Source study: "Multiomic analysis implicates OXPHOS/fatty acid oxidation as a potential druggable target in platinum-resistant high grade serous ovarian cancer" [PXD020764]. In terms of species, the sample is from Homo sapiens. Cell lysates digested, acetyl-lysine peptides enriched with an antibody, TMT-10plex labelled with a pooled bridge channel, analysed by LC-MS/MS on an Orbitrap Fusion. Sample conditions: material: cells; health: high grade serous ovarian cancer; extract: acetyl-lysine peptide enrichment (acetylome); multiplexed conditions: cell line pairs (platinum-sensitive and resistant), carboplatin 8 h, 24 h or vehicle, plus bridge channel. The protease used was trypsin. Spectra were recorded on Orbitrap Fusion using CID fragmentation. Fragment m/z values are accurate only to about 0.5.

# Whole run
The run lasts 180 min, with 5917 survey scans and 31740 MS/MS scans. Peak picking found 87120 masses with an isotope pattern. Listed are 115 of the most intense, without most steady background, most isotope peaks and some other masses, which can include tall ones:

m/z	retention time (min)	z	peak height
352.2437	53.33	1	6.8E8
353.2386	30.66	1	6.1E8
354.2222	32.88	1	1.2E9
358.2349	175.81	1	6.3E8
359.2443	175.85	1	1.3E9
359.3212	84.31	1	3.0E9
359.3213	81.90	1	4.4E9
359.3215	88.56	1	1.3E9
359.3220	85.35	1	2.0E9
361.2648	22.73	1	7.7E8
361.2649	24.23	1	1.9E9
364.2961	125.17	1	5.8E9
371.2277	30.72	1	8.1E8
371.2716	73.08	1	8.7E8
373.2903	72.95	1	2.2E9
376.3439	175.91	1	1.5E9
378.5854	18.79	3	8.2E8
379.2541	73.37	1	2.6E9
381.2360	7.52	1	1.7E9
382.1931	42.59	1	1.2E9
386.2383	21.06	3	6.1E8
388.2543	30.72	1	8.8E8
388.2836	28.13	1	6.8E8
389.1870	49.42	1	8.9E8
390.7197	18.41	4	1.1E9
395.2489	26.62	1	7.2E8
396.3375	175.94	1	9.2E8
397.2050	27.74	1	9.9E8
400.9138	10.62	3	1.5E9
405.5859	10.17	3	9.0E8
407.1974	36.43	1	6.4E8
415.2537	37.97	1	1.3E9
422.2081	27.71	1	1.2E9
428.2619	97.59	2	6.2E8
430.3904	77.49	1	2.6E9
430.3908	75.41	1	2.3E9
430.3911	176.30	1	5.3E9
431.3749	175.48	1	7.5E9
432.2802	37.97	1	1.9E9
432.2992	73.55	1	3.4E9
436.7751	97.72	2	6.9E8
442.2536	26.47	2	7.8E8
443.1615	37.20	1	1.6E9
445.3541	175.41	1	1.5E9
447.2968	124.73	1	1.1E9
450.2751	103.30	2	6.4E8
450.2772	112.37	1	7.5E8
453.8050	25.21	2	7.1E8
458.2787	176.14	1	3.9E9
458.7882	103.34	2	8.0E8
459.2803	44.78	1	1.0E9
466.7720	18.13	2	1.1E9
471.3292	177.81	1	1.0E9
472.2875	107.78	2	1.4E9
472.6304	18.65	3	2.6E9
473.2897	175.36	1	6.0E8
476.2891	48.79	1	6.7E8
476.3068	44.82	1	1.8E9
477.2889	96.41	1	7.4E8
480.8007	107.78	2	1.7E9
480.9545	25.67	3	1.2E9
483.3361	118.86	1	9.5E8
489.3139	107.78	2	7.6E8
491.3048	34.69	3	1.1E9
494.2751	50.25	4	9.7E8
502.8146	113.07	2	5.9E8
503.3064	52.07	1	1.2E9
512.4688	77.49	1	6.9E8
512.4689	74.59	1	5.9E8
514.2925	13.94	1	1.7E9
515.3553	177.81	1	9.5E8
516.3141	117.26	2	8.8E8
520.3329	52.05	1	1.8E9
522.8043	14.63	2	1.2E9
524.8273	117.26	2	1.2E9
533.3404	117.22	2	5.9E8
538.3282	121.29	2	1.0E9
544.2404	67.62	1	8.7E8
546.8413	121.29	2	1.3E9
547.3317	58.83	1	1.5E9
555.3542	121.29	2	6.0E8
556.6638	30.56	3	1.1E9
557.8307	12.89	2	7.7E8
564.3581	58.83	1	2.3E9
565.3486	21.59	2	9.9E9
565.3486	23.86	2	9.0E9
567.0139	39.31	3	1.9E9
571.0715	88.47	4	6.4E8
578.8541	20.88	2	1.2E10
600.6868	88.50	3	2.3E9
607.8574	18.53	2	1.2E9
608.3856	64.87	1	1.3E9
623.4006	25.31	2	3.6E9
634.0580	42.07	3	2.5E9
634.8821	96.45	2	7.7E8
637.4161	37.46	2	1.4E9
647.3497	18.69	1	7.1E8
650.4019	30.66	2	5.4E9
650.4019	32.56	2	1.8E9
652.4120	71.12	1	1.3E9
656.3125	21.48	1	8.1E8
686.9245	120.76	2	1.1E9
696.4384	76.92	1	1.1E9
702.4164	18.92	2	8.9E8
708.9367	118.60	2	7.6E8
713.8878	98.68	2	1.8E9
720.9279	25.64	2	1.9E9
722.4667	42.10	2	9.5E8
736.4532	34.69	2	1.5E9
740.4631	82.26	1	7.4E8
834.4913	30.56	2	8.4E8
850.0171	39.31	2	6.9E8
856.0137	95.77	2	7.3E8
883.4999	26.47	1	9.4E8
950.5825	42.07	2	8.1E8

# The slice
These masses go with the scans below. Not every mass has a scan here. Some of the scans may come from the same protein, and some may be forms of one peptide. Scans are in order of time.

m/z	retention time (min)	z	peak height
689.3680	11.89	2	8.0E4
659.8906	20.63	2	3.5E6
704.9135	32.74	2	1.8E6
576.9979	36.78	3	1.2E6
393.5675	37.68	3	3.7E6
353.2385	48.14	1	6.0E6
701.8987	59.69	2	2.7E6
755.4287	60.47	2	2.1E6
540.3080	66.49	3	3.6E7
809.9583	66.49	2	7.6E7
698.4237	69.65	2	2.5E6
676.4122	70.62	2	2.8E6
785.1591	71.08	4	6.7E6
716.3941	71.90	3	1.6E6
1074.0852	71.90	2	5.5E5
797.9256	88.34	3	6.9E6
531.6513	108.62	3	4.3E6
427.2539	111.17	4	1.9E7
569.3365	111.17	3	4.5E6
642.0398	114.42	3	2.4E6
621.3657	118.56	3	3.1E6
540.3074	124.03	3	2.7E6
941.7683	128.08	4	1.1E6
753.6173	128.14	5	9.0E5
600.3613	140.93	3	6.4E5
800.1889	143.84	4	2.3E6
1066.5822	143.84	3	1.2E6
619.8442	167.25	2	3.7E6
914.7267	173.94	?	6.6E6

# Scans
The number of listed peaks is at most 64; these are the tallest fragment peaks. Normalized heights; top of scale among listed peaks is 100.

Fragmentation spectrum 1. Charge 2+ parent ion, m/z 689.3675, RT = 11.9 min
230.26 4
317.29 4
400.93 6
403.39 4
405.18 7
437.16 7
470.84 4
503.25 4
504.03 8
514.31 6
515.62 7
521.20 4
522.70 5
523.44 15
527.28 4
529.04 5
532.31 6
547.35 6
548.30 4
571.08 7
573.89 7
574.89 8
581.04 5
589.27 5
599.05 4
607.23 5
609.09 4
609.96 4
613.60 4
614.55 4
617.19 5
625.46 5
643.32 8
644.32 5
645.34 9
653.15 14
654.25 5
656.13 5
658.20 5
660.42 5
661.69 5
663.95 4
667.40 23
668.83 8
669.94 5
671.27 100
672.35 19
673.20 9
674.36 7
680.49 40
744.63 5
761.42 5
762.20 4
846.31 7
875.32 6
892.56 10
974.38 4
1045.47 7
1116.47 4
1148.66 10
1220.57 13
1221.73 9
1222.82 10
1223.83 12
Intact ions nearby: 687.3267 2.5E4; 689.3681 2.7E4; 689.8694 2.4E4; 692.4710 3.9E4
Plausible peptides: {"[TMT6plex]-SSQTQNK[Acetyl]ASR": 0.99}
From: Protein SET (SET, Q01105) (or a close relative)
Assigned peaks:
m/z 317.29: b1
m/z 503.25: y4
m/z 514.31: b3-18
m/z 523.44: b7^2
m/z 532.31: b3
m/z 617.19: y5
m/z 680.49: p-18^2
m/z 761.42: b5
m/z 846.31: y7
m/z 875.32: b6
m/z 974.38: y8
m/z 1045.47: b7
m/z 1116.47: b8

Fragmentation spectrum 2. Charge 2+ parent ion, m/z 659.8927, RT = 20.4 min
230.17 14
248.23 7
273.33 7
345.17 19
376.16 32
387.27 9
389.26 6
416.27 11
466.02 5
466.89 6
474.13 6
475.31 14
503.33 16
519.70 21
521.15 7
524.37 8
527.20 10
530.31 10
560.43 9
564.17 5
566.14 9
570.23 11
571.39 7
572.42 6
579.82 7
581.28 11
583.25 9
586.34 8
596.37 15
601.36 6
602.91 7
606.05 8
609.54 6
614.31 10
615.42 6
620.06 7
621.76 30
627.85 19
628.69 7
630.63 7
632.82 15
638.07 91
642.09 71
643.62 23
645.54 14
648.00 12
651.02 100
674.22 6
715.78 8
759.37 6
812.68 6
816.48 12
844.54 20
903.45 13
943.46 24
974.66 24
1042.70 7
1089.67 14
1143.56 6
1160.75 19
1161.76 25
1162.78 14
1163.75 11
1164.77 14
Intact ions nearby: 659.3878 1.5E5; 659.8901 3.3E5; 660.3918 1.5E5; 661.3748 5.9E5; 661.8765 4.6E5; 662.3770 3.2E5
Plausible peptides: {"[TMT6plex]-DASGNK[Acetyl]VK[TMT6plex]": 0.99}
From: Phosphoglycerate kinase 1 (PGK1, P00558)
Assigned peaks:
m/z 345.17: b1
m/z 376.16: y1
m/z 416.27: b2
m/z 475.31: y2 or a3
m/z 503.33: b3
m/z 560.43: b4
m/z 645.54: y3
m/z 651.02: p-18^2
m/z 674.22: b5
m/z 759.37: y4
m/z 816.48: y5
m/z 844.54: b6
m/z 903.45: y6
m/z 943.46: b7
m/z 974.66: y7

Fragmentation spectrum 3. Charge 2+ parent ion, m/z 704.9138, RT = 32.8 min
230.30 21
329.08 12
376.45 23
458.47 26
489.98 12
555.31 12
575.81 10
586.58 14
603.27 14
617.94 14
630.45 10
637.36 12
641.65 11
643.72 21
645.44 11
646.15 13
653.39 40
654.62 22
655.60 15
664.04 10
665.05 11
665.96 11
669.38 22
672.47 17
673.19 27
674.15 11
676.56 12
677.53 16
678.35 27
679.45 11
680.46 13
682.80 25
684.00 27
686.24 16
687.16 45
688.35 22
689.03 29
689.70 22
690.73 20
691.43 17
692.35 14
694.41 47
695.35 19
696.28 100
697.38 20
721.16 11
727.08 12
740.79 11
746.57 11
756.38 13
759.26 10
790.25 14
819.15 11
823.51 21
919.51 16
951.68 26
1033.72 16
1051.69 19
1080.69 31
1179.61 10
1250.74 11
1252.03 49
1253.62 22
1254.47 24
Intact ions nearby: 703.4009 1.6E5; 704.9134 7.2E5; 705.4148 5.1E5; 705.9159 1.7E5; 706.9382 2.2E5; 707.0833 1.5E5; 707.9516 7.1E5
Plausible peptides: {"[TMT6plex]-VEQK[Acetyl]YNK[TMT6plex]": 0.99}
From: Protein SET (SET, Q01105) (or a close relative)
Assigned peaks:
m/z 376.45: y1
m/z 458.47: b2
m/z 586.58: b3
m/z 653.39: y3
m/z 696.28: p-18^2
m/z 756.38: b4
m/z 823.51: y4
m/z 919.51: b5
m/z 951.68: y5
m/z 1033.72: b6
m/z 1080.69: y6

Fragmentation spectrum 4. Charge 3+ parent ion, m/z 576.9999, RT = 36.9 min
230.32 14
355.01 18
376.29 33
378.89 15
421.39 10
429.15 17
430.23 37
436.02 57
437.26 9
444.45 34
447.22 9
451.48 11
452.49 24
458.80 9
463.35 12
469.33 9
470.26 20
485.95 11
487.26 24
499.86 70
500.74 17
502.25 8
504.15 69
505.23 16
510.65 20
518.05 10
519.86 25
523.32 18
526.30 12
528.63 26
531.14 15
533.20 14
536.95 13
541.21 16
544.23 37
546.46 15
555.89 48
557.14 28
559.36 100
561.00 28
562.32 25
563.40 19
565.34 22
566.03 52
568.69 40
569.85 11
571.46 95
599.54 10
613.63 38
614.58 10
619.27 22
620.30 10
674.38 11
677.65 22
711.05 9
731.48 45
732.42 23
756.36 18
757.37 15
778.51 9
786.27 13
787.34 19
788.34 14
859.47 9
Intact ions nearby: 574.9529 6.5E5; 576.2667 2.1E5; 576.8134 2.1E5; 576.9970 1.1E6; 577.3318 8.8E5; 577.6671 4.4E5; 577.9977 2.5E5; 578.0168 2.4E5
Plausible peptides: {"[TMT6plex]-EFLHNQGK[Acetyl]QK[TMT6plex]": 0.99}
From: Aminopeptidase B (RNPEP, Q9H4A4)
Assigned peaks:
m/z 376.29: y1
m/z 378.89: b4^2
m/z 430.23: y5^2
m/z 436.02: b5^2
m/z 487.26: y6^2 or y2-17
m/z 499.86: b6^2
m/z 504.15: y2
m/z 505.23: y2+i
m/z 555.89: y7^2
m/z 613.63: b8^2
m/z 619.27: b3
m/z 620.30: b3+i
m/z 674.38: y3
m/z 731.48: y4
m/z 732.42: y4+i
m/z 756.36: b4
m/z 859.47: y5

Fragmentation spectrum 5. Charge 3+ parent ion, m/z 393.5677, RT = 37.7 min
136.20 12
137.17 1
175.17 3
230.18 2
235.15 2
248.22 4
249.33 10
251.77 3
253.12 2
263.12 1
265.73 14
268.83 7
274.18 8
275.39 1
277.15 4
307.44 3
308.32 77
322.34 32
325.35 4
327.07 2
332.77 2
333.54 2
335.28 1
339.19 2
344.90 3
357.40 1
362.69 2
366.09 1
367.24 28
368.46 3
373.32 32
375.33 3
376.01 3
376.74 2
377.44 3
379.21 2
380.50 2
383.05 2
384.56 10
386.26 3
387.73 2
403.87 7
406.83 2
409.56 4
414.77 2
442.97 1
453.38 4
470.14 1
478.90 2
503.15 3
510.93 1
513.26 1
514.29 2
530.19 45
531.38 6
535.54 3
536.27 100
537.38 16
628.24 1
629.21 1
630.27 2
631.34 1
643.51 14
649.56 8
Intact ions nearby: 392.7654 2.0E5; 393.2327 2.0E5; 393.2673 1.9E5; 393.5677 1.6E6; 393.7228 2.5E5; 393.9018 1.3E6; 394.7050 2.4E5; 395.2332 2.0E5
Plausible peptides: {"[TMT6plex]-HYIYVVR": 0.99}
From: Phosphatidylinositol 4-phosphate 3-kinase C2 domain-containing subunit alpha (PIK3C2A, O00443)
Assigned peaks:
m/z 136.20: Y immonium
m/z 175.17: y1
m/z 265.73: b2^2
m/z 268.83: y4^2
m/z 274.18: y2
m/z 322.34: b3^2
m/z 325.35: y5^2
m/z 367.24: b1
m/z 373.32: y3
m/z 403.87: b4^2
m/z 453.38: b5^2
m/z 530.19: b2
m/z 531.38: b2+i
m/z 536.27: y4
m/z 537.38: y4+i
m/z 643.51: b3
m/z 649.56: y5

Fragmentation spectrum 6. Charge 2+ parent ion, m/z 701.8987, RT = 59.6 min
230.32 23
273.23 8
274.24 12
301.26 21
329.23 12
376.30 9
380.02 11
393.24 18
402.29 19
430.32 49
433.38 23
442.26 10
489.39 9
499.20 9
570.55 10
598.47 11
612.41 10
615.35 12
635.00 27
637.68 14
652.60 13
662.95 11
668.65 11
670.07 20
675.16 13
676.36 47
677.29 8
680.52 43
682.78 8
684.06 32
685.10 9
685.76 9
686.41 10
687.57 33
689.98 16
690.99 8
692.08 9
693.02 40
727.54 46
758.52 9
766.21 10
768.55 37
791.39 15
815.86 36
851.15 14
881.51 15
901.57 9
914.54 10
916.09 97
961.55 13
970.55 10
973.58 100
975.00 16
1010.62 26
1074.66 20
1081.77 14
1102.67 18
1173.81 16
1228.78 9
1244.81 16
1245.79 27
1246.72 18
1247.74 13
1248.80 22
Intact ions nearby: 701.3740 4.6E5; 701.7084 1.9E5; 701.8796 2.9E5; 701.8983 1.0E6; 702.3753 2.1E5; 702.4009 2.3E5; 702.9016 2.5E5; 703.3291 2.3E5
Plausible peptides: {"[TMT6plex]-AEPAK[Acetyl]IEAFR": 0.99}
From: Phosphoglycerate kinase 1 (PGK1, P00558)
Assigned peaks:
m/z 273.23: a1
m/z 301.26: b1
m/z 393.24: y3
m/z 402.29: a2
m/z 430.32: b2
m/z 598.47: b4
m/z 693.02: p-18^2
m/z 768.55: b5
m/z 881.51: b6
m/z 973.58: y8
m/z 1010.62: b7
m/z 1081.77: b8
m/z 1102.67: y9
m/z 1228.78: b9

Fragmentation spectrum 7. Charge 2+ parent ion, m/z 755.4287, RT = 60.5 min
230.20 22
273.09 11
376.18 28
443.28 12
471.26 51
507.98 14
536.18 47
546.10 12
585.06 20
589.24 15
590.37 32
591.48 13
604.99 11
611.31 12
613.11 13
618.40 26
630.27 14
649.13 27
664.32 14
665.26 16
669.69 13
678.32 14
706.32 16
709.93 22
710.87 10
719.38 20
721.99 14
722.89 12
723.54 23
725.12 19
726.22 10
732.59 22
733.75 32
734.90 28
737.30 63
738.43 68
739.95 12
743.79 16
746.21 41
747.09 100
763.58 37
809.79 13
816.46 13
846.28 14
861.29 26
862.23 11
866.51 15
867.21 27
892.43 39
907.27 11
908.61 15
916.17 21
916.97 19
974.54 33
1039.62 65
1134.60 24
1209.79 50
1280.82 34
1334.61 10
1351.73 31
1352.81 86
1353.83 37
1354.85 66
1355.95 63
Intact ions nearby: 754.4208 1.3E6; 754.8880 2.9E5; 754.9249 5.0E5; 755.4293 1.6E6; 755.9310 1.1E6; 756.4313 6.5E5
Plausible peptides: {"[TMT6plex]-AK[Acetyl]FENLC[Carbamidomethyl]K[TMT6plex]": 0.99}
From: Heat shock protein HSP 90-beta (HSP90AB1, P08238) (or a close relative)
Assigned peaks:
m/z 273.09: a1
m/z 376.18: y1
m/z 443.28: a2
m/z 471.26: b2
m/z 536.18: y2
m/z 590.37: a3
m/z 618.40: b3
m/z 649.13: y3
m/z 746.21: p-18^2
m/z 763.58: y4
m/z 861.29: b5
m/z 862.23: b5+i
m/z 892.43: y5
m/z 974.54: b6
m/z 1039.62: y6
m/z 1134.60: b7
m/z 1209.79: y7

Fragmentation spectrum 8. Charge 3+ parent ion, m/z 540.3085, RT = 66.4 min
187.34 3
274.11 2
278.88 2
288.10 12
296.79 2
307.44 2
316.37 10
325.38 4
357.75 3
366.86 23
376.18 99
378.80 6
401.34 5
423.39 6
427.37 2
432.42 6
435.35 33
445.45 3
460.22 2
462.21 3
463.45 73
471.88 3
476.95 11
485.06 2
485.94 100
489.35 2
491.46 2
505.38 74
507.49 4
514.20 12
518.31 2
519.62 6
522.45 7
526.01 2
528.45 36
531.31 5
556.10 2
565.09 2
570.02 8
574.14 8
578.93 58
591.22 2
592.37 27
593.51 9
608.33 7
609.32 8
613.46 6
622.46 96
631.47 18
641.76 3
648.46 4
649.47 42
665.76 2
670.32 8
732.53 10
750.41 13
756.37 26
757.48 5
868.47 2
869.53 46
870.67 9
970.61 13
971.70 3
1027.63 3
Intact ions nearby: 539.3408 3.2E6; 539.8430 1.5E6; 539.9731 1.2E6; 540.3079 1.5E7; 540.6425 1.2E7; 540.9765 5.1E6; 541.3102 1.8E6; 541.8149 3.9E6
Plausible peptides: {"[TMT6plex]-SIYYITGESK[TMT6plex]": 0.99}
From: Heat shock protein HSP 90-beta (HSP90AB1, P08238) (or a close relative)
Assigned peaks:
m/z 296.79: y3^2
m/z 325.38: y4^2
m/z 366.86: y5-18^2
m/z 376.18: y1
m/z 432.42: y6^2
m/z 435.35: b5^2
m/z 463.45: y2
m/z 476.95: b6-18^2
m/z 485.94: b6^2
m/z 514.20: y7^2 or b7^2
m/z 578.93: b8^2
m/z 592.37: y3
m/z 622.46: b9^2
m/z 631.47: y4-18
m/z 649.47: y4
m/z 732.53: y5-18
m/z 750.41: y5
m/z 756.37: b4
m/z 757.48: b4+i
m/z 869.53: b5
m/z 870.67: b5+i
m/z 970.61: b6
m/z 971.70: b6+i
m/z 1027.63: b7

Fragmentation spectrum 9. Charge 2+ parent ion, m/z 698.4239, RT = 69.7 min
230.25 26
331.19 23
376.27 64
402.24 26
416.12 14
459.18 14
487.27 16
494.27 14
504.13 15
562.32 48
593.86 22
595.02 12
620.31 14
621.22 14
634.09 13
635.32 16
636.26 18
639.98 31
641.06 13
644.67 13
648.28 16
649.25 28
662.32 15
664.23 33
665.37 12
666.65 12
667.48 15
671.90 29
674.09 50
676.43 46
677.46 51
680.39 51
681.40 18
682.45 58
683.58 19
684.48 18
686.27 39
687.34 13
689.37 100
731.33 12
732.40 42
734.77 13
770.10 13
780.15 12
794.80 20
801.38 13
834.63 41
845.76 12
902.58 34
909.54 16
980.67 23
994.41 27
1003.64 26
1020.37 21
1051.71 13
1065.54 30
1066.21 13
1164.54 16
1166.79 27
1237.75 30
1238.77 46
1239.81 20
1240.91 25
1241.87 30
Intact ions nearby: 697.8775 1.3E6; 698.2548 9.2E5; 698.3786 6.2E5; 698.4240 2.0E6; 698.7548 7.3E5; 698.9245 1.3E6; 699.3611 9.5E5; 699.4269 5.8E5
Plausible peptides: {"[TMT6plex]-TYGIK[Acetyl]WK[TMT6plex]": 0.99}
From: Calpain-1 catalytic subunit (CAPN1, P07384)
Assigned peaks:
m/z 331.19: b1
m/z 376.27: y1
m/z 494.27: b2
m/z 562.32: y2
m/z 664.23: b4
m/z 665.37: b4+i
m/z 689.37: p-18^2
m/z 732.40: y3
m/z 902.58: y5
m/z 1065.54: y6

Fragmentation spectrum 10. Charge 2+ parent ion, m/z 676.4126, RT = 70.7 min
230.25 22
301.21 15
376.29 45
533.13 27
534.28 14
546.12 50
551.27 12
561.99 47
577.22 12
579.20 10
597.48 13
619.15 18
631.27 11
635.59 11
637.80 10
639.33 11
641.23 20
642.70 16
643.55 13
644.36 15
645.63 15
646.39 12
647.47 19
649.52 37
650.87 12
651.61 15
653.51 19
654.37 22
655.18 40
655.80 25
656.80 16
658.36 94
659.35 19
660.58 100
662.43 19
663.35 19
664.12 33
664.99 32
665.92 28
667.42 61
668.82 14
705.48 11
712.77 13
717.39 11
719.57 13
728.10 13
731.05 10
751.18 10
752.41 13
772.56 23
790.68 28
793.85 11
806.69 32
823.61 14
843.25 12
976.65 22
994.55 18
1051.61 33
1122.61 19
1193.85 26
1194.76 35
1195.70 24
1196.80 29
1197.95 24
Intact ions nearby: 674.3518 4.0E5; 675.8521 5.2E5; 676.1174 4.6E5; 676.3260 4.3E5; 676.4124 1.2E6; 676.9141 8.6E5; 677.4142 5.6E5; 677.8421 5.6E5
Plausible peptides: {"[TMT6plex]-AGGFLMK[Acetyl]K[TMT6plex]": 0.98}
From: Phosphoglycerate kinase 1 (PGK1, P00558)
Assigned peaks:
m/z 301.21: b1
m/z 376.29: y1
m/z 546.12: y2
m/z 667.42: p-18^2
m/z 790.68: y4
m/z 806.69: b6
m/z 976.65: b7
m/z 994.55: y6
m/z 1051.61: y7

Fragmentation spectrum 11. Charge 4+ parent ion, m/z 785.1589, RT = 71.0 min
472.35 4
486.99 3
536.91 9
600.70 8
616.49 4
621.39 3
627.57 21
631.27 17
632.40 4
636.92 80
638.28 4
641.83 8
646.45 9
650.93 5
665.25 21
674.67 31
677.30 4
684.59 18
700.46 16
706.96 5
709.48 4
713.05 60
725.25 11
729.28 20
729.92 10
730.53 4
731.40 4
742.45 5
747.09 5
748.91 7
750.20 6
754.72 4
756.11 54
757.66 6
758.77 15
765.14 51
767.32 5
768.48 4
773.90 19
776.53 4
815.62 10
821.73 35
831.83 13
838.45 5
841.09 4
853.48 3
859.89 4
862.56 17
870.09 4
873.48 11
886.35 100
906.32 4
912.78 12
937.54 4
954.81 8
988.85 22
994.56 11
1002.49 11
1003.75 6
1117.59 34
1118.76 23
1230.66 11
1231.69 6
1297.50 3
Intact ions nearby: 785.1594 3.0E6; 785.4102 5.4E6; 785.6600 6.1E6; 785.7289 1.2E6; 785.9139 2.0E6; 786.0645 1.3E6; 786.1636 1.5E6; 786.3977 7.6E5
Plausible peptides: {"[TMT6plex]-K[TMT6plex]GEK[Acetyl]EQQEAIEHIDEVQNEIDR": 0.99}
From: Protein SET (SET, Q01105) (or a close relative)
Assigned peaks:
m/z 472.35: b4^2
m/z 536.91: b5^2
m/z 616.49: a2
m/z 627.57: b2-17
m/z 636.92: b12^3
m/z 646.45: y5
m/z 665.25: b7^2
m/z 674.67: b13^3
m/z 684.59: y11^2
m/z 713.05: b14^3
m/z 748.91: y12^2
m/z 756.11: b15^3
m/z 765.14: b9^2
m/z 821.73: b10^2
m/z 841.09: y14^2
m/z 873.48: y7
m/z 886.35: b11^2
m/z 912.78: b19^3
m/z 954.81: b12^2
m/z 988.85: b21^3
m/z 1002.49: y8
m/z 1117.59: y9
m/z 1118.76: y9+i
m/z 1230.66: y10
m/z 1231.69: y10+i

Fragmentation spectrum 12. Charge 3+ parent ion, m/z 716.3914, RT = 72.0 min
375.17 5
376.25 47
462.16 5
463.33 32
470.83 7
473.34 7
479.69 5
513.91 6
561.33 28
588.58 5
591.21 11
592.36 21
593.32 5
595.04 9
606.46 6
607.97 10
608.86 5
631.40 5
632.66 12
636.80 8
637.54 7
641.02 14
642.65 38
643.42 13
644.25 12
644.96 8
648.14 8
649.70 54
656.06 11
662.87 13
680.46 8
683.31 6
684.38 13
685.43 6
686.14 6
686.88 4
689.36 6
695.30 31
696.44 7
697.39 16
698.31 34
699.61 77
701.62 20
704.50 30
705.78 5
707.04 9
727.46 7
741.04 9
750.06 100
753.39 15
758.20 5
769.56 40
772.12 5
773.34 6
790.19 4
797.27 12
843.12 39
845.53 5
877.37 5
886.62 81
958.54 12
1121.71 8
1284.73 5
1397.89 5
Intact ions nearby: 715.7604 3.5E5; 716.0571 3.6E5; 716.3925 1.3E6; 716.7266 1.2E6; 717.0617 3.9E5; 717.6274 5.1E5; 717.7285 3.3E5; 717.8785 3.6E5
Relative to scan 8, the neutral mass is about 528.25 Da heavier. Shared peaks include that scan's y1, y2 and y3. Shifted by that mass, divided by the ion's charge: that scan's b5 to 1397.89 (b9 here), b5^2 to 699.61 (b9^2 here), b6^2 to 750.06 (b10^2 here), b8^2 to 843.12 (b12^2 here), b9^2 to 886.62 (b13^2 here).
Plausible peptides: {"[TMT6plex]-ETQK[Acetyl]SIYYITGESK[TMT6plex]": 0.99}
From: Heat shock protein HSP 90-beta (HSP90AB1, P08238)
Assigned peaks:
m/z 376.25: y1
m/z 463.33: y2
m/z 479.69: b6^2
m/z 513.91: y7^2
m/z 561.33: b7^2
m/z 592.36: y3
m/z 593.32: y3+i
m/z 631.40: y4-18
m/z 642.65: b8^2
m/z 695.30: y10^2
m/z 699.61: b9^2
m/z 741.04: b10-18^2
m/z 750.06: b10^2
m/z 769.56: b11-18^2
m/z 843.12: b12^2
m/z 886.62: b13^2
m/z 958.54: b6
m/z 1121.71: b7
m/z 1397.89: b9

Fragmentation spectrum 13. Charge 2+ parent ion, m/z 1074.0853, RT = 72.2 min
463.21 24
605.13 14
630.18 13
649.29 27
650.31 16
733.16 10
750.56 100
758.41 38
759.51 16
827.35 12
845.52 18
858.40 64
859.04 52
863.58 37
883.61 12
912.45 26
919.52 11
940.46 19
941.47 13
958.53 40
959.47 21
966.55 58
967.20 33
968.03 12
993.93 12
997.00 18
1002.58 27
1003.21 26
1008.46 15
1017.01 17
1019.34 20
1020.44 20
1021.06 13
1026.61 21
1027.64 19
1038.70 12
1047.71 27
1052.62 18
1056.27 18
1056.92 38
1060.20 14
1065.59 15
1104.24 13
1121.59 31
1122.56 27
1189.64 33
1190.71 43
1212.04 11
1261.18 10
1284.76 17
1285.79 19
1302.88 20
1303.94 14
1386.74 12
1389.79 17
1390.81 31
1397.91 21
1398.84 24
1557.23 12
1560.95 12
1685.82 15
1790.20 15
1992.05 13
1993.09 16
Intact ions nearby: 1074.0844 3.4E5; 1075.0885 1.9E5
Same neutral mass as scan 12, in a different charge state and at about the same time. The peaks in common include that scan's b6, b7, b9 and y2.
Plausible peptides: {"[TMT6plex]-ETQK[Acetyl]SIYYITGESK[TMT6plex]": 0.99}
From: Heat shock protein HSP 90-beta (HSP90AB1, P08238)
Assigned peaks:
m/z 463.21: y2
m/z 649.29: y4
m/z 750.56: y5
m/z 758.41: b4
m/z 759.51: b4+i
m/z 827.35: b5-18
m/z 845.52: b5
m/z 863.58: y6
m/z 940.46: b6-18
m/z 958.53: b6
m/z 959.47: b6+i
m/z 1026.61: y7
m/z 1121.59: b7
m/z 1122.56: b7+i
m/z 1189.64: y8
m/z 1284.76: b8
m/z 1302.88: y9
m/z 1303.94: y9+i
m/z 1389.79: y10
m/z 1397.91: b9

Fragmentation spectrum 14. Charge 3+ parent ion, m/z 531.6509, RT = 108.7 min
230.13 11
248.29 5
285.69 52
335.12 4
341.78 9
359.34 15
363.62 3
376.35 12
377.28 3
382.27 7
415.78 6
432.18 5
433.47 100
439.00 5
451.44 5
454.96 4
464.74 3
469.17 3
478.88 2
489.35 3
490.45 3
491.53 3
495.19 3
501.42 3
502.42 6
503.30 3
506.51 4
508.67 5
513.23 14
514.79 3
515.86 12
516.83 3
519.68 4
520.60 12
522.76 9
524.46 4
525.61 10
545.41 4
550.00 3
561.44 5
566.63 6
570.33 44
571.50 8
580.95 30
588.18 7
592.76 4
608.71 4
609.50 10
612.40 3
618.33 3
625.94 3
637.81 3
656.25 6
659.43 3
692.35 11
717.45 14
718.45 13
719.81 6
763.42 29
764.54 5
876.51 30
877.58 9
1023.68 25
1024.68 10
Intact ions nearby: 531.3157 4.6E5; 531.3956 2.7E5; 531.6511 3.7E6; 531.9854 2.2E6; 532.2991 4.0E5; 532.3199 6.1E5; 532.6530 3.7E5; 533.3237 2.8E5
Plausible peptides: {"[TMT6plex]-FIAMALFHGK[TMT6plex]": 0.99}
From: E3 ubiquitin-protein ligase Itchy homolog (ITCH, Q96J02) (or a close relative)
Assigned peaks:
m/z 285.69: y3^2
m/z 359.34: y4^2 or y1-17
m/z 376.35: y1
m/z 382.27: b5^2
m/z 415.78: y5^2
m/z 433.47: y2
m/z 451.44: y6^2
m/z 490.45: b2
m/z 525.61: p-18^3
m/z 561.44: b3
m/z 570.33: y3
m/z 571.50: y3+i
m/z 580.95: b8^2
m/z 609.50: b9^2
m/z 692.35: b4
m/z 717.45: y4
m/z 763.42: b5
m/z 764.54: b5+i
m/z 876.51: b6
m/z 877.58: b6+i
m/z 1023.68: b7
m/z 1024.68: b7+i

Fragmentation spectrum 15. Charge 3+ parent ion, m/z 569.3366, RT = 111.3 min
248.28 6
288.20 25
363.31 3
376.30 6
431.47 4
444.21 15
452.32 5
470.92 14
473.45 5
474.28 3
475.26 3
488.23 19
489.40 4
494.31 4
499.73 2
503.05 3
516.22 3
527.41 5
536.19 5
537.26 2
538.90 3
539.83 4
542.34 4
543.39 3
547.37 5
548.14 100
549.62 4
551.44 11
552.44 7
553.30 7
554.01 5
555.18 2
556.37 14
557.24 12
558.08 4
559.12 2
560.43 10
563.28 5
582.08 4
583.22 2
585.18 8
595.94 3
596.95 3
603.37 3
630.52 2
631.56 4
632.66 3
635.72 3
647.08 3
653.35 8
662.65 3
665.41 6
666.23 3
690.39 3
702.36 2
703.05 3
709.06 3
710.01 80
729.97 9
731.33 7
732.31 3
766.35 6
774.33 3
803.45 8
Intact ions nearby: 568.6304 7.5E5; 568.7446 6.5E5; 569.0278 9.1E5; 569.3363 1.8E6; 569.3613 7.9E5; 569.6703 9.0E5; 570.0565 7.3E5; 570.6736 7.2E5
Plausible peptides: {"[TMT6plex]-AFELLHLHLDLR": 0.98}
From: Aminopeptidase B (RNPEP, Q9H4A4)
Assigned peaks:
m/z 288.20: y2
m/z 470.92: b6^2
m/z 516.22: y4
m/z 556.37: y9-18^2
m/z 653.35: y5
m/z 690.39: b4
m/z 710.01: b10^2
m/z 803.45: b5

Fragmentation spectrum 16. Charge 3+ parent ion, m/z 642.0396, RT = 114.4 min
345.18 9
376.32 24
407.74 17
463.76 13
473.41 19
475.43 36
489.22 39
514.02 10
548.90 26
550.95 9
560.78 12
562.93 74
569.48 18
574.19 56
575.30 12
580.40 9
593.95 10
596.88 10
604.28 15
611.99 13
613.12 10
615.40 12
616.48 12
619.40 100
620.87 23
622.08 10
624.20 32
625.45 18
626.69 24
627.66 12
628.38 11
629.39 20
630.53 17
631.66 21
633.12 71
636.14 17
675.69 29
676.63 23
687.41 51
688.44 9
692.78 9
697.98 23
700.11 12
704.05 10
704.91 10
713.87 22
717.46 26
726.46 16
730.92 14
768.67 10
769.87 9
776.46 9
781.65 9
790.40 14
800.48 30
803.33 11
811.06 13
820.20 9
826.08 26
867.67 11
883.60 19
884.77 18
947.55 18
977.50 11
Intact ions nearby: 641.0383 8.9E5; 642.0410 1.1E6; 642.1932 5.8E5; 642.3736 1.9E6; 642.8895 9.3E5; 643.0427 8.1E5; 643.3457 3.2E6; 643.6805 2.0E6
Plausible peptides: {"[TMT6plex]-RSLMPYFLLTQAVR": 0.99}
From: 26S proteasome non-ATPase regulatory subunit 3 (PSMD3, O43242)
Assigned peaks:
m/z 345.18: y3
m/z 407.74: b5^2
m/z 473.41: y4 or b2
m/z 489.22: b6^2
m/z 562.93: b7^2
m/z 574.19: y5
m/z 575.30: y5+i
m/z 604.28: y10^2
m/z 619.40: b8^2
m/z 687.41: y6
m/z 688.44: y6+i
m/z 717.46: b4
m/z 726.46: b10^2 or y12^2
m/z 790.40: b11^2
m/z 800.48: y7
m/z 826.08: b12^2
m/z 947.55: y8
m/z 977.50: b6

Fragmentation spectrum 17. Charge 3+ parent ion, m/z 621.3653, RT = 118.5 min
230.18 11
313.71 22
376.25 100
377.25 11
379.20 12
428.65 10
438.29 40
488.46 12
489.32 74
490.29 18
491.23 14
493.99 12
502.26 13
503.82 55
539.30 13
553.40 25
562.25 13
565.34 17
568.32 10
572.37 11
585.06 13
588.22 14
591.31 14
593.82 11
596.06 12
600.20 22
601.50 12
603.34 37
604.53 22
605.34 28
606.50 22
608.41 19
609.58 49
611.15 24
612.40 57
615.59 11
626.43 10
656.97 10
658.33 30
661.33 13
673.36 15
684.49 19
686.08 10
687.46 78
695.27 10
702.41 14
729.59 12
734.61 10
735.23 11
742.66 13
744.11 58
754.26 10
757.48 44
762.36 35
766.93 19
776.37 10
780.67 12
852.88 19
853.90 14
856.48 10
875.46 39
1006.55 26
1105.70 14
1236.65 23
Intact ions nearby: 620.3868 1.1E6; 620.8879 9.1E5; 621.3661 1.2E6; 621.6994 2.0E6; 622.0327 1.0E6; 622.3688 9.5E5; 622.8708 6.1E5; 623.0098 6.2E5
Plausible peptides: {"[TMT6plex]-NGTLFIMVMHIK[TMT6plex]": 0.99}
From: Phosphatidylinositol 4-phosphate 3-kinase C2 domain-containing subunit alpha (PIK3C2A, O00443)
Assigned peaks:
m/z 313.71: y3^2
m/z 376.25: y1
m/z 377.25: y1+i
m/z 379.20: y4^2
m/z 438.29: b6^2
m/z 489.32: y2
m/z 490.29: y2+i
m/z 502.26: b3
m/z 503.82: b7^2
m/z 553.40: b8^2
m/z 608.41: y3-18
m/z 626.43: y3
m/z 687.46: b10^2
m/z 744.11: b11^2
m/z 757.48: y4
m/z 762.36: b5
m/z 856.48: y5
m/z 875.46: b6
m/z 1006.55: b7
m/z 1105.70: b8
m/z 1236.65: b9

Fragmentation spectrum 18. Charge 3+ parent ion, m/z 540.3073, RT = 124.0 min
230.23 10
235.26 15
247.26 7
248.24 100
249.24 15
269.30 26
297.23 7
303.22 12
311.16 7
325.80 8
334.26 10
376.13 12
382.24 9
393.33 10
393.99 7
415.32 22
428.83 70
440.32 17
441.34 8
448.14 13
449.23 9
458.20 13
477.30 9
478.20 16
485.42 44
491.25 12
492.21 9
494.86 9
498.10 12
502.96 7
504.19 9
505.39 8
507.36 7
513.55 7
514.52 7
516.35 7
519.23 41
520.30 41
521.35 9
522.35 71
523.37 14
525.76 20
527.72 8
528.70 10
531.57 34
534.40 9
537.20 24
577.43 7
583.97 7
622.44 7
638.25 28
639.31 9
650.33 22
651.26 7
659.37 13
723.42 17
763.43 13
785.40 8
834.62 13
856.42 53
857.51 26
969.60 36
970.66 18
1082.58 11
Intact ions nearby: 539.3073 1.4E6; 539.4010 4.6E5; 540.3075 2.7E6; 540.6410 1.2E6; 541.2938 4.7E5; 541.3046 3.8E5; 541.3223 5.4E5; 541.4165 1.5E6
Plausible peptides: {"[TMT6plex]-FNFFALLPHQR": 0.99}
From: Protein arginine methyltransferase NDUFAF7, mitochondrial (NDUFAF7, Q7L592)
Assigned peaks:
m/z 269.30: y4^2
m/z 303.22: y2
m/z 325.80: y5^2
m/z 382.24: y6^2
m/z 428.83: b5^2
m/z 440.32: y3
m/z 485.42: b6^2
m/z 491.25: b2 or y8^2
m/z 519.23: y4-18
m/z 534.40: p-18^3
m/z 537.20: y4
m/z 638.25: b3
m/z 639.31: b3+i
m/z 650.33: y5
m/z 651.26: y5+i
m/z 659.37: b9^2
m/z 763.43: y6
m/z 785.40: b4
m/z 834.62: y7
m/z 856.42: b5
m/z 857.51: b5+i
m/z 969.60: b6
m/z 970.66: b6+i
m/z 1082.58: b7

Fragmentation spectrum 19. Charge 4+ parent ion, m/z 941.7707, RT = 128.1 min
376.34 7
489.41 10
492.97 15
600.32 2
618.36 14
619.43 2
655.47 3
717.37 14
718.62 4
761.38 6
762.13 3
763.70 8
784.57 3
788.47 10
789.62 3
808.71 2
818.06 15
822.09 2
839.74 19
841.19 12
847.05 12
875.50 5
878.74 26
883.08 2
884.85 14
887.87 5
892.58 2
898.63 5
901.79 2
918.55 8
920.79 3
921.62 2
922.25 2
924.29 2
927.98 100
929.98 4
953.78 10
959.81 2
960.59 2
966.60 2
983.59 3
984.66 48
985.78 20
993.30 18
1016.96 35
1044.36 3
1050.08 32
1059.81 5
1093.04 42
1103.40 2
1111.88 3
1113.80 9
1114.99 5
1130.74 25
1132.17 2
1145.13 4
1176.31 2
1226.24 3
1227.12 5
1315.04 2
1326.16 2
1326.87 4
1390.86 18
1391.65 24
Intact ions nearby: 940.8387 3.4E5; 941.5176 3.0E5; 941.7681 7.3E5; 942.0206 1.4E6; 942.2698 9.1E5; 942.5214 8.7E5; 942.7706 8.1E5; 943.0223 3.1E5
Plausible peptides: {"[TMT6plex]-SVVLMSHLGRPDGVPMPDK[Acetyl]YSLEPVAVELK[TMT6plex]": 0.99}
From: Phosphoglycerate kinase 1 (PGK1, P00558)
Assigned peaks:
m/z 376.34: y1
m/z 489.41: y2
m/z 492.97: y7^2
m/z 618.36: y3
m/z 619.43: y3+i
m/z 655.47: b10^2
m/z 717.37: y4
m/z 761.38: b12^2
m/z 763.70: b19^3
m/z 788.47: y5
m/z 789.62: y5+i
m/z 818.06: b20^3
m/z 839.74: b14^2
m/z 847.05: b21^3
m/z 927.98: y23^3
m/z 929.98: y14^2
m/z 953.78: b16^2
m/z 966.60: y7-18
m/z 983.59: b7
m/z 984.66: y7
m/z 985.78: y7+i
m/z 993.30: b17-18^2 or b25^3
m/z 1016.96: b26^3
m/z 1044.36: y16^2
m/z 1059.81: b18^2
m/z 1113.80: y8 or y18-17^2
m/z 1226.24: b20^2
m/z 1390.86: b23^2
m/z 1391.65: y23^2

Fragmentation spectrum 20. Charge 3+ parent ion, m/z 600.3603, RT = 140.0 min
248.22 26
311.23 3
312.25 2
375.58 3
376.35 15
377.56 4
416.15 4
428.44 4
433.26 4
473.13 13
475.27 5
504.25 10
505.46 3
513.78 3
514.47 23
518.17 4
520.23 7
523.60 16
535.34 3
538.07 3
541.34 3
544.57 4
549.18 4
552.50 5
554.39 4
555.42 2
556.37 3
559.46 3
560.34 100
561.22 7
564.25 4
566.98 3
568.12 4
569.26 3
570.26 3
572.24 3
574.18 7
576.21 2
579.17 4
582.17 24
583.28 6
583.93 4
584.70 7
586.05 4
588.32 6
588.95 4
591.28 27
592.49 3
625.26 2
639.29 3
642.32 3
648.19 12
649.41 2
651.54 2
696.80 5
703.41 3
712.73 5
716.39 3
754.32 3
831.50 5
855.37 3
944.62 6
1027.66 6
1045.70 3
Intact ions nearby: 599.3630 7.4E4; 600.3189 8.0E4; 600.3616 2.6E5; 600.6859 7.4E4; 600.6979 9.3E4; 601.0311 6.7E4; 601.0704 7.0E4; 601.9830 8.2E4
Plausible peptides: {"[TMT6plex]-LVEFLITYSQK[TMT6plex]": 0.99}
From: Rho GTPase-activating protein 29 (ARHGAP29, Q52LW3)
Assigned peaks:
m/z 376.35: y1
m/z 473.13: b6^2
m/z 504.25: y2
m/z 514.47: b7-18^2
m/z 523.60: b7^2
m/z 541.34: y7^2
m/z 591.28: y3
m/z 648.19: b9^2
m/z 754.32: y4
m/z 831.50: b5
m/z 855.37: y5
m/z 944.62: b6
m/z 1045.70: b7

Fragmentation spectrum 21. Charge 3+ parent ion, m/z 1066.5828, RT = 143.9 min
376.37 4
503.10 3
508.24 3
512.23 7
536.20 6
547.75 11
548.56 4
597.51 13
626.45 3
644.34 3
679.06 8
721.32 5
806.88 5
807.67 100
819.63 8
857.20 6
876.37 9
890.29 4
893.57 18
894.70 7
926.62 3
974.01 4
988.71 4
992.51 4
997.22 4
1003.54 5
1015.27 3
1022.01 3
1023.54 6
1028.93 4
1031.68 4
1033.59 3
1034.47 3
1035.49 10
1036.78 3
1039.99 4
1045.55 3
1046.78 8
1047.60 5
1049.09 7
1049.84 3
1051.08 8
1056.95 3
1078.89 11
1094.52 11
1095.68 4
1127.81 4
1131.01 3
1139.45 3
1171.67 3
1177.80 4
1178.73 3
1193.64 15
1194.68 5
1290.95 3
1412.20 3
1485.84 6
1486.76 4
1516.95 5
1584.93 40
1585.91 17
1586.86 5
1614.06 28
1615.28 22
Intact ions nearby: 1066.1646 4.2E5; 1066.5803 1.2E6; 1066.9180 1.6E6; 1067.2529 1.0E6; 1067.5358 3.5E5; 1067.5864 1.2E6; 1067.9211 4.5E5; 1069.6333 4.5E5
Plausible peptides: {"[TMT6plex]-DMETIGFAVYEVPPELVGQPAVHLK[TMT6plex]": 0.99}
From: Calpain-1 catalytic subunit (CAPN1, P07384)
Assigned peaks:
m/z 376.37: y1
m/z 547.75: b8^2
m/z 597.51: b9^2
m/z 626.45: y3
m/z 807.67: y13^2
m/z 819.63: b5
m/z 857.20: y14^2
m/z 876.37: b6
m/z 893.57: y6
m/z 894.70: y6+i
m/z 1023.54: b7
m/z 1078.89: y8
m/z 1094.52: b8
m/z 1095.68: b8+i
m/z 1177.80: y9
m/z 1178.73: y9+i
m/z 1193.64: b9
m/z 1194.68: b9+i
m/z 1290.95: y10
m/z 1485.84: b11
m/z 1486.76: b11+i
m/z 1516.95: y12
m/z 1584.93: b12
m/z 1585.91: b12+i
m/z 1614.06: y13

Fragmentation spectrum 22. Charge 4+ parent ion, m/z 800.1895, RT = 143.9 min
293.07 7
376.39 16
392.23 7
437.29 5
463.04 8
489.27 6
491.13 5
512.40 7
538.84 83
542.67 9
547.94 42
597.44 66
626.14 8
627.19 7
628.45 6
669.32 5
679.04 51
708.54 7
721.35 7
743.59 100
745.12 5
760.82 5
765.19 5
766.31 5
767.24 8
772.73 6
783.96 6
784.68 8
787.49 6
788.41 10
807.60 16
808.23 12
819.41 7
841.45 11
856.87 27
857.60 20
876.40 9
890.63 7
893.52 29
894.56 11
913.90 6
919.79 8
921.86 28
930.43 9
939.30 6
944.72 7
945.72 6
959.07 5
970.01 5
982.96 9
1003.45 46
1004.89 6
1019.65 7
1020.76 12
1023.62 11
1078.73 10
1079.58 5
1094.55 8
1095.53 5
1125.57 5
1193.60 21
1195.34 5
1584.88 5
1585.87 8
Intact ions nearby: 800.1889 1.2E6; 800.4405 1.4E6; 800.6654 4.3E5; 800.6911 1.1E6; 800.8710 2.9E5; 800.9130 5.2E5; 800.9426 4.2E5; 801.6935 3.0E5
Same neutral mass as scan 21, in a different charge state and at about the same time. Shared peaks include scan 21's b9^2, b12, y1, y3, y6, y8, y13^2 and y14^2.
Plausible peptides: {"[TMT6plex]-DMETIGFAVYEVPPELVGQPAVHLK[TMT6plex]": 0.99}
From: Calpain-1 catalytic subunit (CAPN1, P07384)
Assigned peaks:
m/z 376.39: y1
m/z 489.27: y2
m/z 538.84: y13^3
m/z 547.94: b8^2
m/z 597.44: b9^2
m/z 626.14: y3
m/z 679.04: b10^2
m/z 708.54: y4-17
m/z 743.59: b11^2
m/z 783.96: b12-18^2
m/z 807.60: y13^2
m/z 819.41: b5
m/z 841.45: b13^2
m/z 856.87: y14^2
m/z 876.40: b6
m/z 893.52: y6
m/z 894.56: y6+i
m/z 921.86: y15^2
m/z 1003.45: y16^2
m/z 1023.62: b7
m/z 1078.73: y8
m/z 1079.58: y8+i
m/z 1094.55: b8
m/z 1095.53: b8+i
m/z 1193.60: b9
m/z 1584.88: b12

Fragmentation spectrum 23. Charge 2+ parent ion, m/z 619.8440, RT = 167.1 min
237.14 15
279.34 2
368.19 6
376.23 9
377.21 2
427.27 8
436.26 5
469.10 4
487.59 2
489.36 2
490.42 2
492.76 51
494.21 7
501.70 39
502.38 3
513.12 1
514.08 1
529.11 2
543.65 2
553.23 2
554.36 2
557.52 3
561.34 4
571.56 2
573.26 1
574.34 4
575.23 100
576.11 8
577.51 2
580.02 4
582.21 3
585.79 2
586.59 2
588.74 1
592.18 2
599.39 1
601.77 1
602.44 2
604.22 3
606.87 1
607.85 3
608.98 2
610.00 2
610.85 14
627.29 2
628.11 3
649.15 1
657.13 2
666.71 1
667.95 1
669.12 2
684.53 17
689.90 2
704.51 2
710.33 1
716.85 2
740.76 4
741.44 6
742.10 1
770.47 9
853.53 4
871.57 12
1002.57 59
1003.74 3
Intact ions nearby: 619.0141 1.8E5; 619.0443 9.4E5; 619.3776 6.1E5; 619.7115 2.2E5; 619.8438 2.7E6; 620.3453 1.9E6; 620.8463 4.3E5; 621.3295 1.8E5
Plausible peptides: {"[TMT6plex]-WLQLTMFA": 0.99}
From: Calpain-1 catalytic subunit (CAPN1, P07384)
Assigned peaks:
m/z 237.14: y2
m/z 368.19: y3
m/z 469.10: y4
m/z 582.21: y5
m/z 610.85: p-18^2
m/z 770.47: b4
m/z 853.53: b5-18
m/z 871.57: b5
m/z 1002.57: b6
m/z 1003.74: b6+i

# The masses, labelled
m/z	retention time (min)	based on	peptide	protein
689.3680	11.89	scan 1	[TMT6plex]-SSQTQNK[Acetyl]ASR	SET (or a close relative)
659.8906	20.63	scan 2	[TMT6plex]-DASGNK[Acetyl]VK[TMT6plex]	PGK1
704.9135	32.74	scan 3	[TMT6plex]-VEQK[Acetyl]YNK[TMT6plex]	SET (or a close relative)
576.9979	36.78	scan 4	[TMT6plex]-EFLHNQGK[Acetyl]QK[TMT6plex]	RNPEP
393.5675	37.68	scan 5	[TMT6plex]-HYIYVVR	PIK3C2A
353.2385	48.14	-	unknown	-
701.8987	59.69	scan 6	[TMT6plex]-AEPAK[Acetyl]IEAFR	PGK1
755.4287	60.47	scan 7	[TMT6plex]-AK[Acetyl]FENLC[Carbamidomethyl]K[TMT6plex]	HSP90AB1 (or a close relative)
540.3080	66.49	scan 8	[TMT6plex]-SIYYITGESK[TMT6plex]	HSP90AB1 (or a close relative)
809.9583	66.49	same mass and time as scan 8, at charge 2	[TMT6plex]-SIYYITGESK[TMT6plex]	HSP90AB1 (or a close relative)
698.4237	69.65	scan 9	[TMT6plex]-TYGIK[Acetyl]WK[TMT6plex]	CAPN1
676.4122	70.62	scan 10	[TMT6plex]-AGGFLMK[Acetyl]K[TMT6plex]	PGK1
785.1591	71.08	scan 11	[TMT6plex]-K[TMT6plex]GEK[Acetyl]EQQEAIEHIDEVQNEIDR	SET (or a close relative)
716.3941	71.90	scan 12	[TMT6plex]-ETQK[Acetyl]SIYYITGESK[TMT6plex]	HSP90AB1
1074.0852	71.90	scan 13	[TMT6plex]-ETQK[Acetyl]SIYYITGESK[TMT6plex]	HSP90AB1
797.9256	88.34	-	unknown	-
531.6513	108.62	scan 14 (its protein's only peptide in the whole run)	[TMT6plex]-FIAMALFHGK[TMT6plex]	ITCH (or a close relative) (rests on one peptide)
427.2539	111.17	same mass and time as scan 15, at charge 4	[TMT6plex]-AFELLHLHLDLR	RNPEP
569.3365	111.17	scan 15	[TMT6plex]-AFELLHLHLDLR	RNPEP
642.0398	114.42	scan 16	[TMT6plex]-RSLMPYFLLTQAVR	PSMD3
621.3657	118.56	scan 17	[TMT6plex]-NGTLFIMVMHIK[TMT6plex]	PIK3C2A
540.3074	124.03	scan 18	[TMT6plex]-FNFFALLPHQR	NDUFAF7
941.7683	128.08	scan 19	[TMT6plex]-SVVLMSHLGRPDGVPMPDK[Acetyl]YSLEPVAVELK[TMT6plex]	PGK1
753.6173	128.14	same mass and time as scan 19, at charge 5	[TMT6plex]-SVVLMSHLGRPDGVPMPDK[Acetyl]YSLEPVAVELK[TMT6plex]	PGK1
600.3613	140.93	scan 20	[TMT6plex]-LVEFLITYSQK[TMT6plex]	ARHGAP29
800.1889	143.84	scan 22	[TMT6plex]-DMETIGFAVYEVPPELVGQPAVHLK[TMT6plex]	CAPN1
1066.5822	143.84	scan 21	[TMT6plex]-DMETIGFAVYEVPPELVGQPAVHLK[TMT6plex]	CAPN1
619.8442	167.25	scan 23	[TMT6plex]-WLQLTMFA	CAPN1
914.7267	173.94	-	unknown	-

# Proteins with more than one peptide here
- Scans 1, 3 and 11: 3 peptides of Protein SET (SET, Q01105). These scans cover residues 36-57, 69-75 and 183-192 of its 290 residues. Each could also come from a close relative.
- Scans 2, 6, 10 and 19: 4 peptides of Phosphoglycerate kinase 1 (PGK1, P00558). These scans cover residues 57-86, 134-151 and 185-192 of its 417 residues.
- Scans 4 and 15: 2 peptides of Aminopeptidase B (RNPEP, Q9H4A4). These scans cover residues 33-44 and 593-602 of its 650 residues.
- Scans 5 and 17: 2 peptides of Phosphatidylinositol 4-phosphate 3-kinase C2 domain-containing subunit alpha (PIK3C2A, O00443). These scans cover residues 1441-1447 and 1571-1582 of its 1686 residues.
- Scans 7, 8, 12 and 13: 3 peptides of Heat shock protein HSP 90-beta (HSP90AB1, P08238). These scans cover residues 478-491 and 558-565 of its 724 residues. 2 of the peptides could also come from a close relative.
- Scans 9, 21, 22 and 23: 3 peptides of Calpain-1 catalytic subunit (CAPN1, P07384). These scans cover residues 80-86, 437-461 and 707-714 of its 714 residues.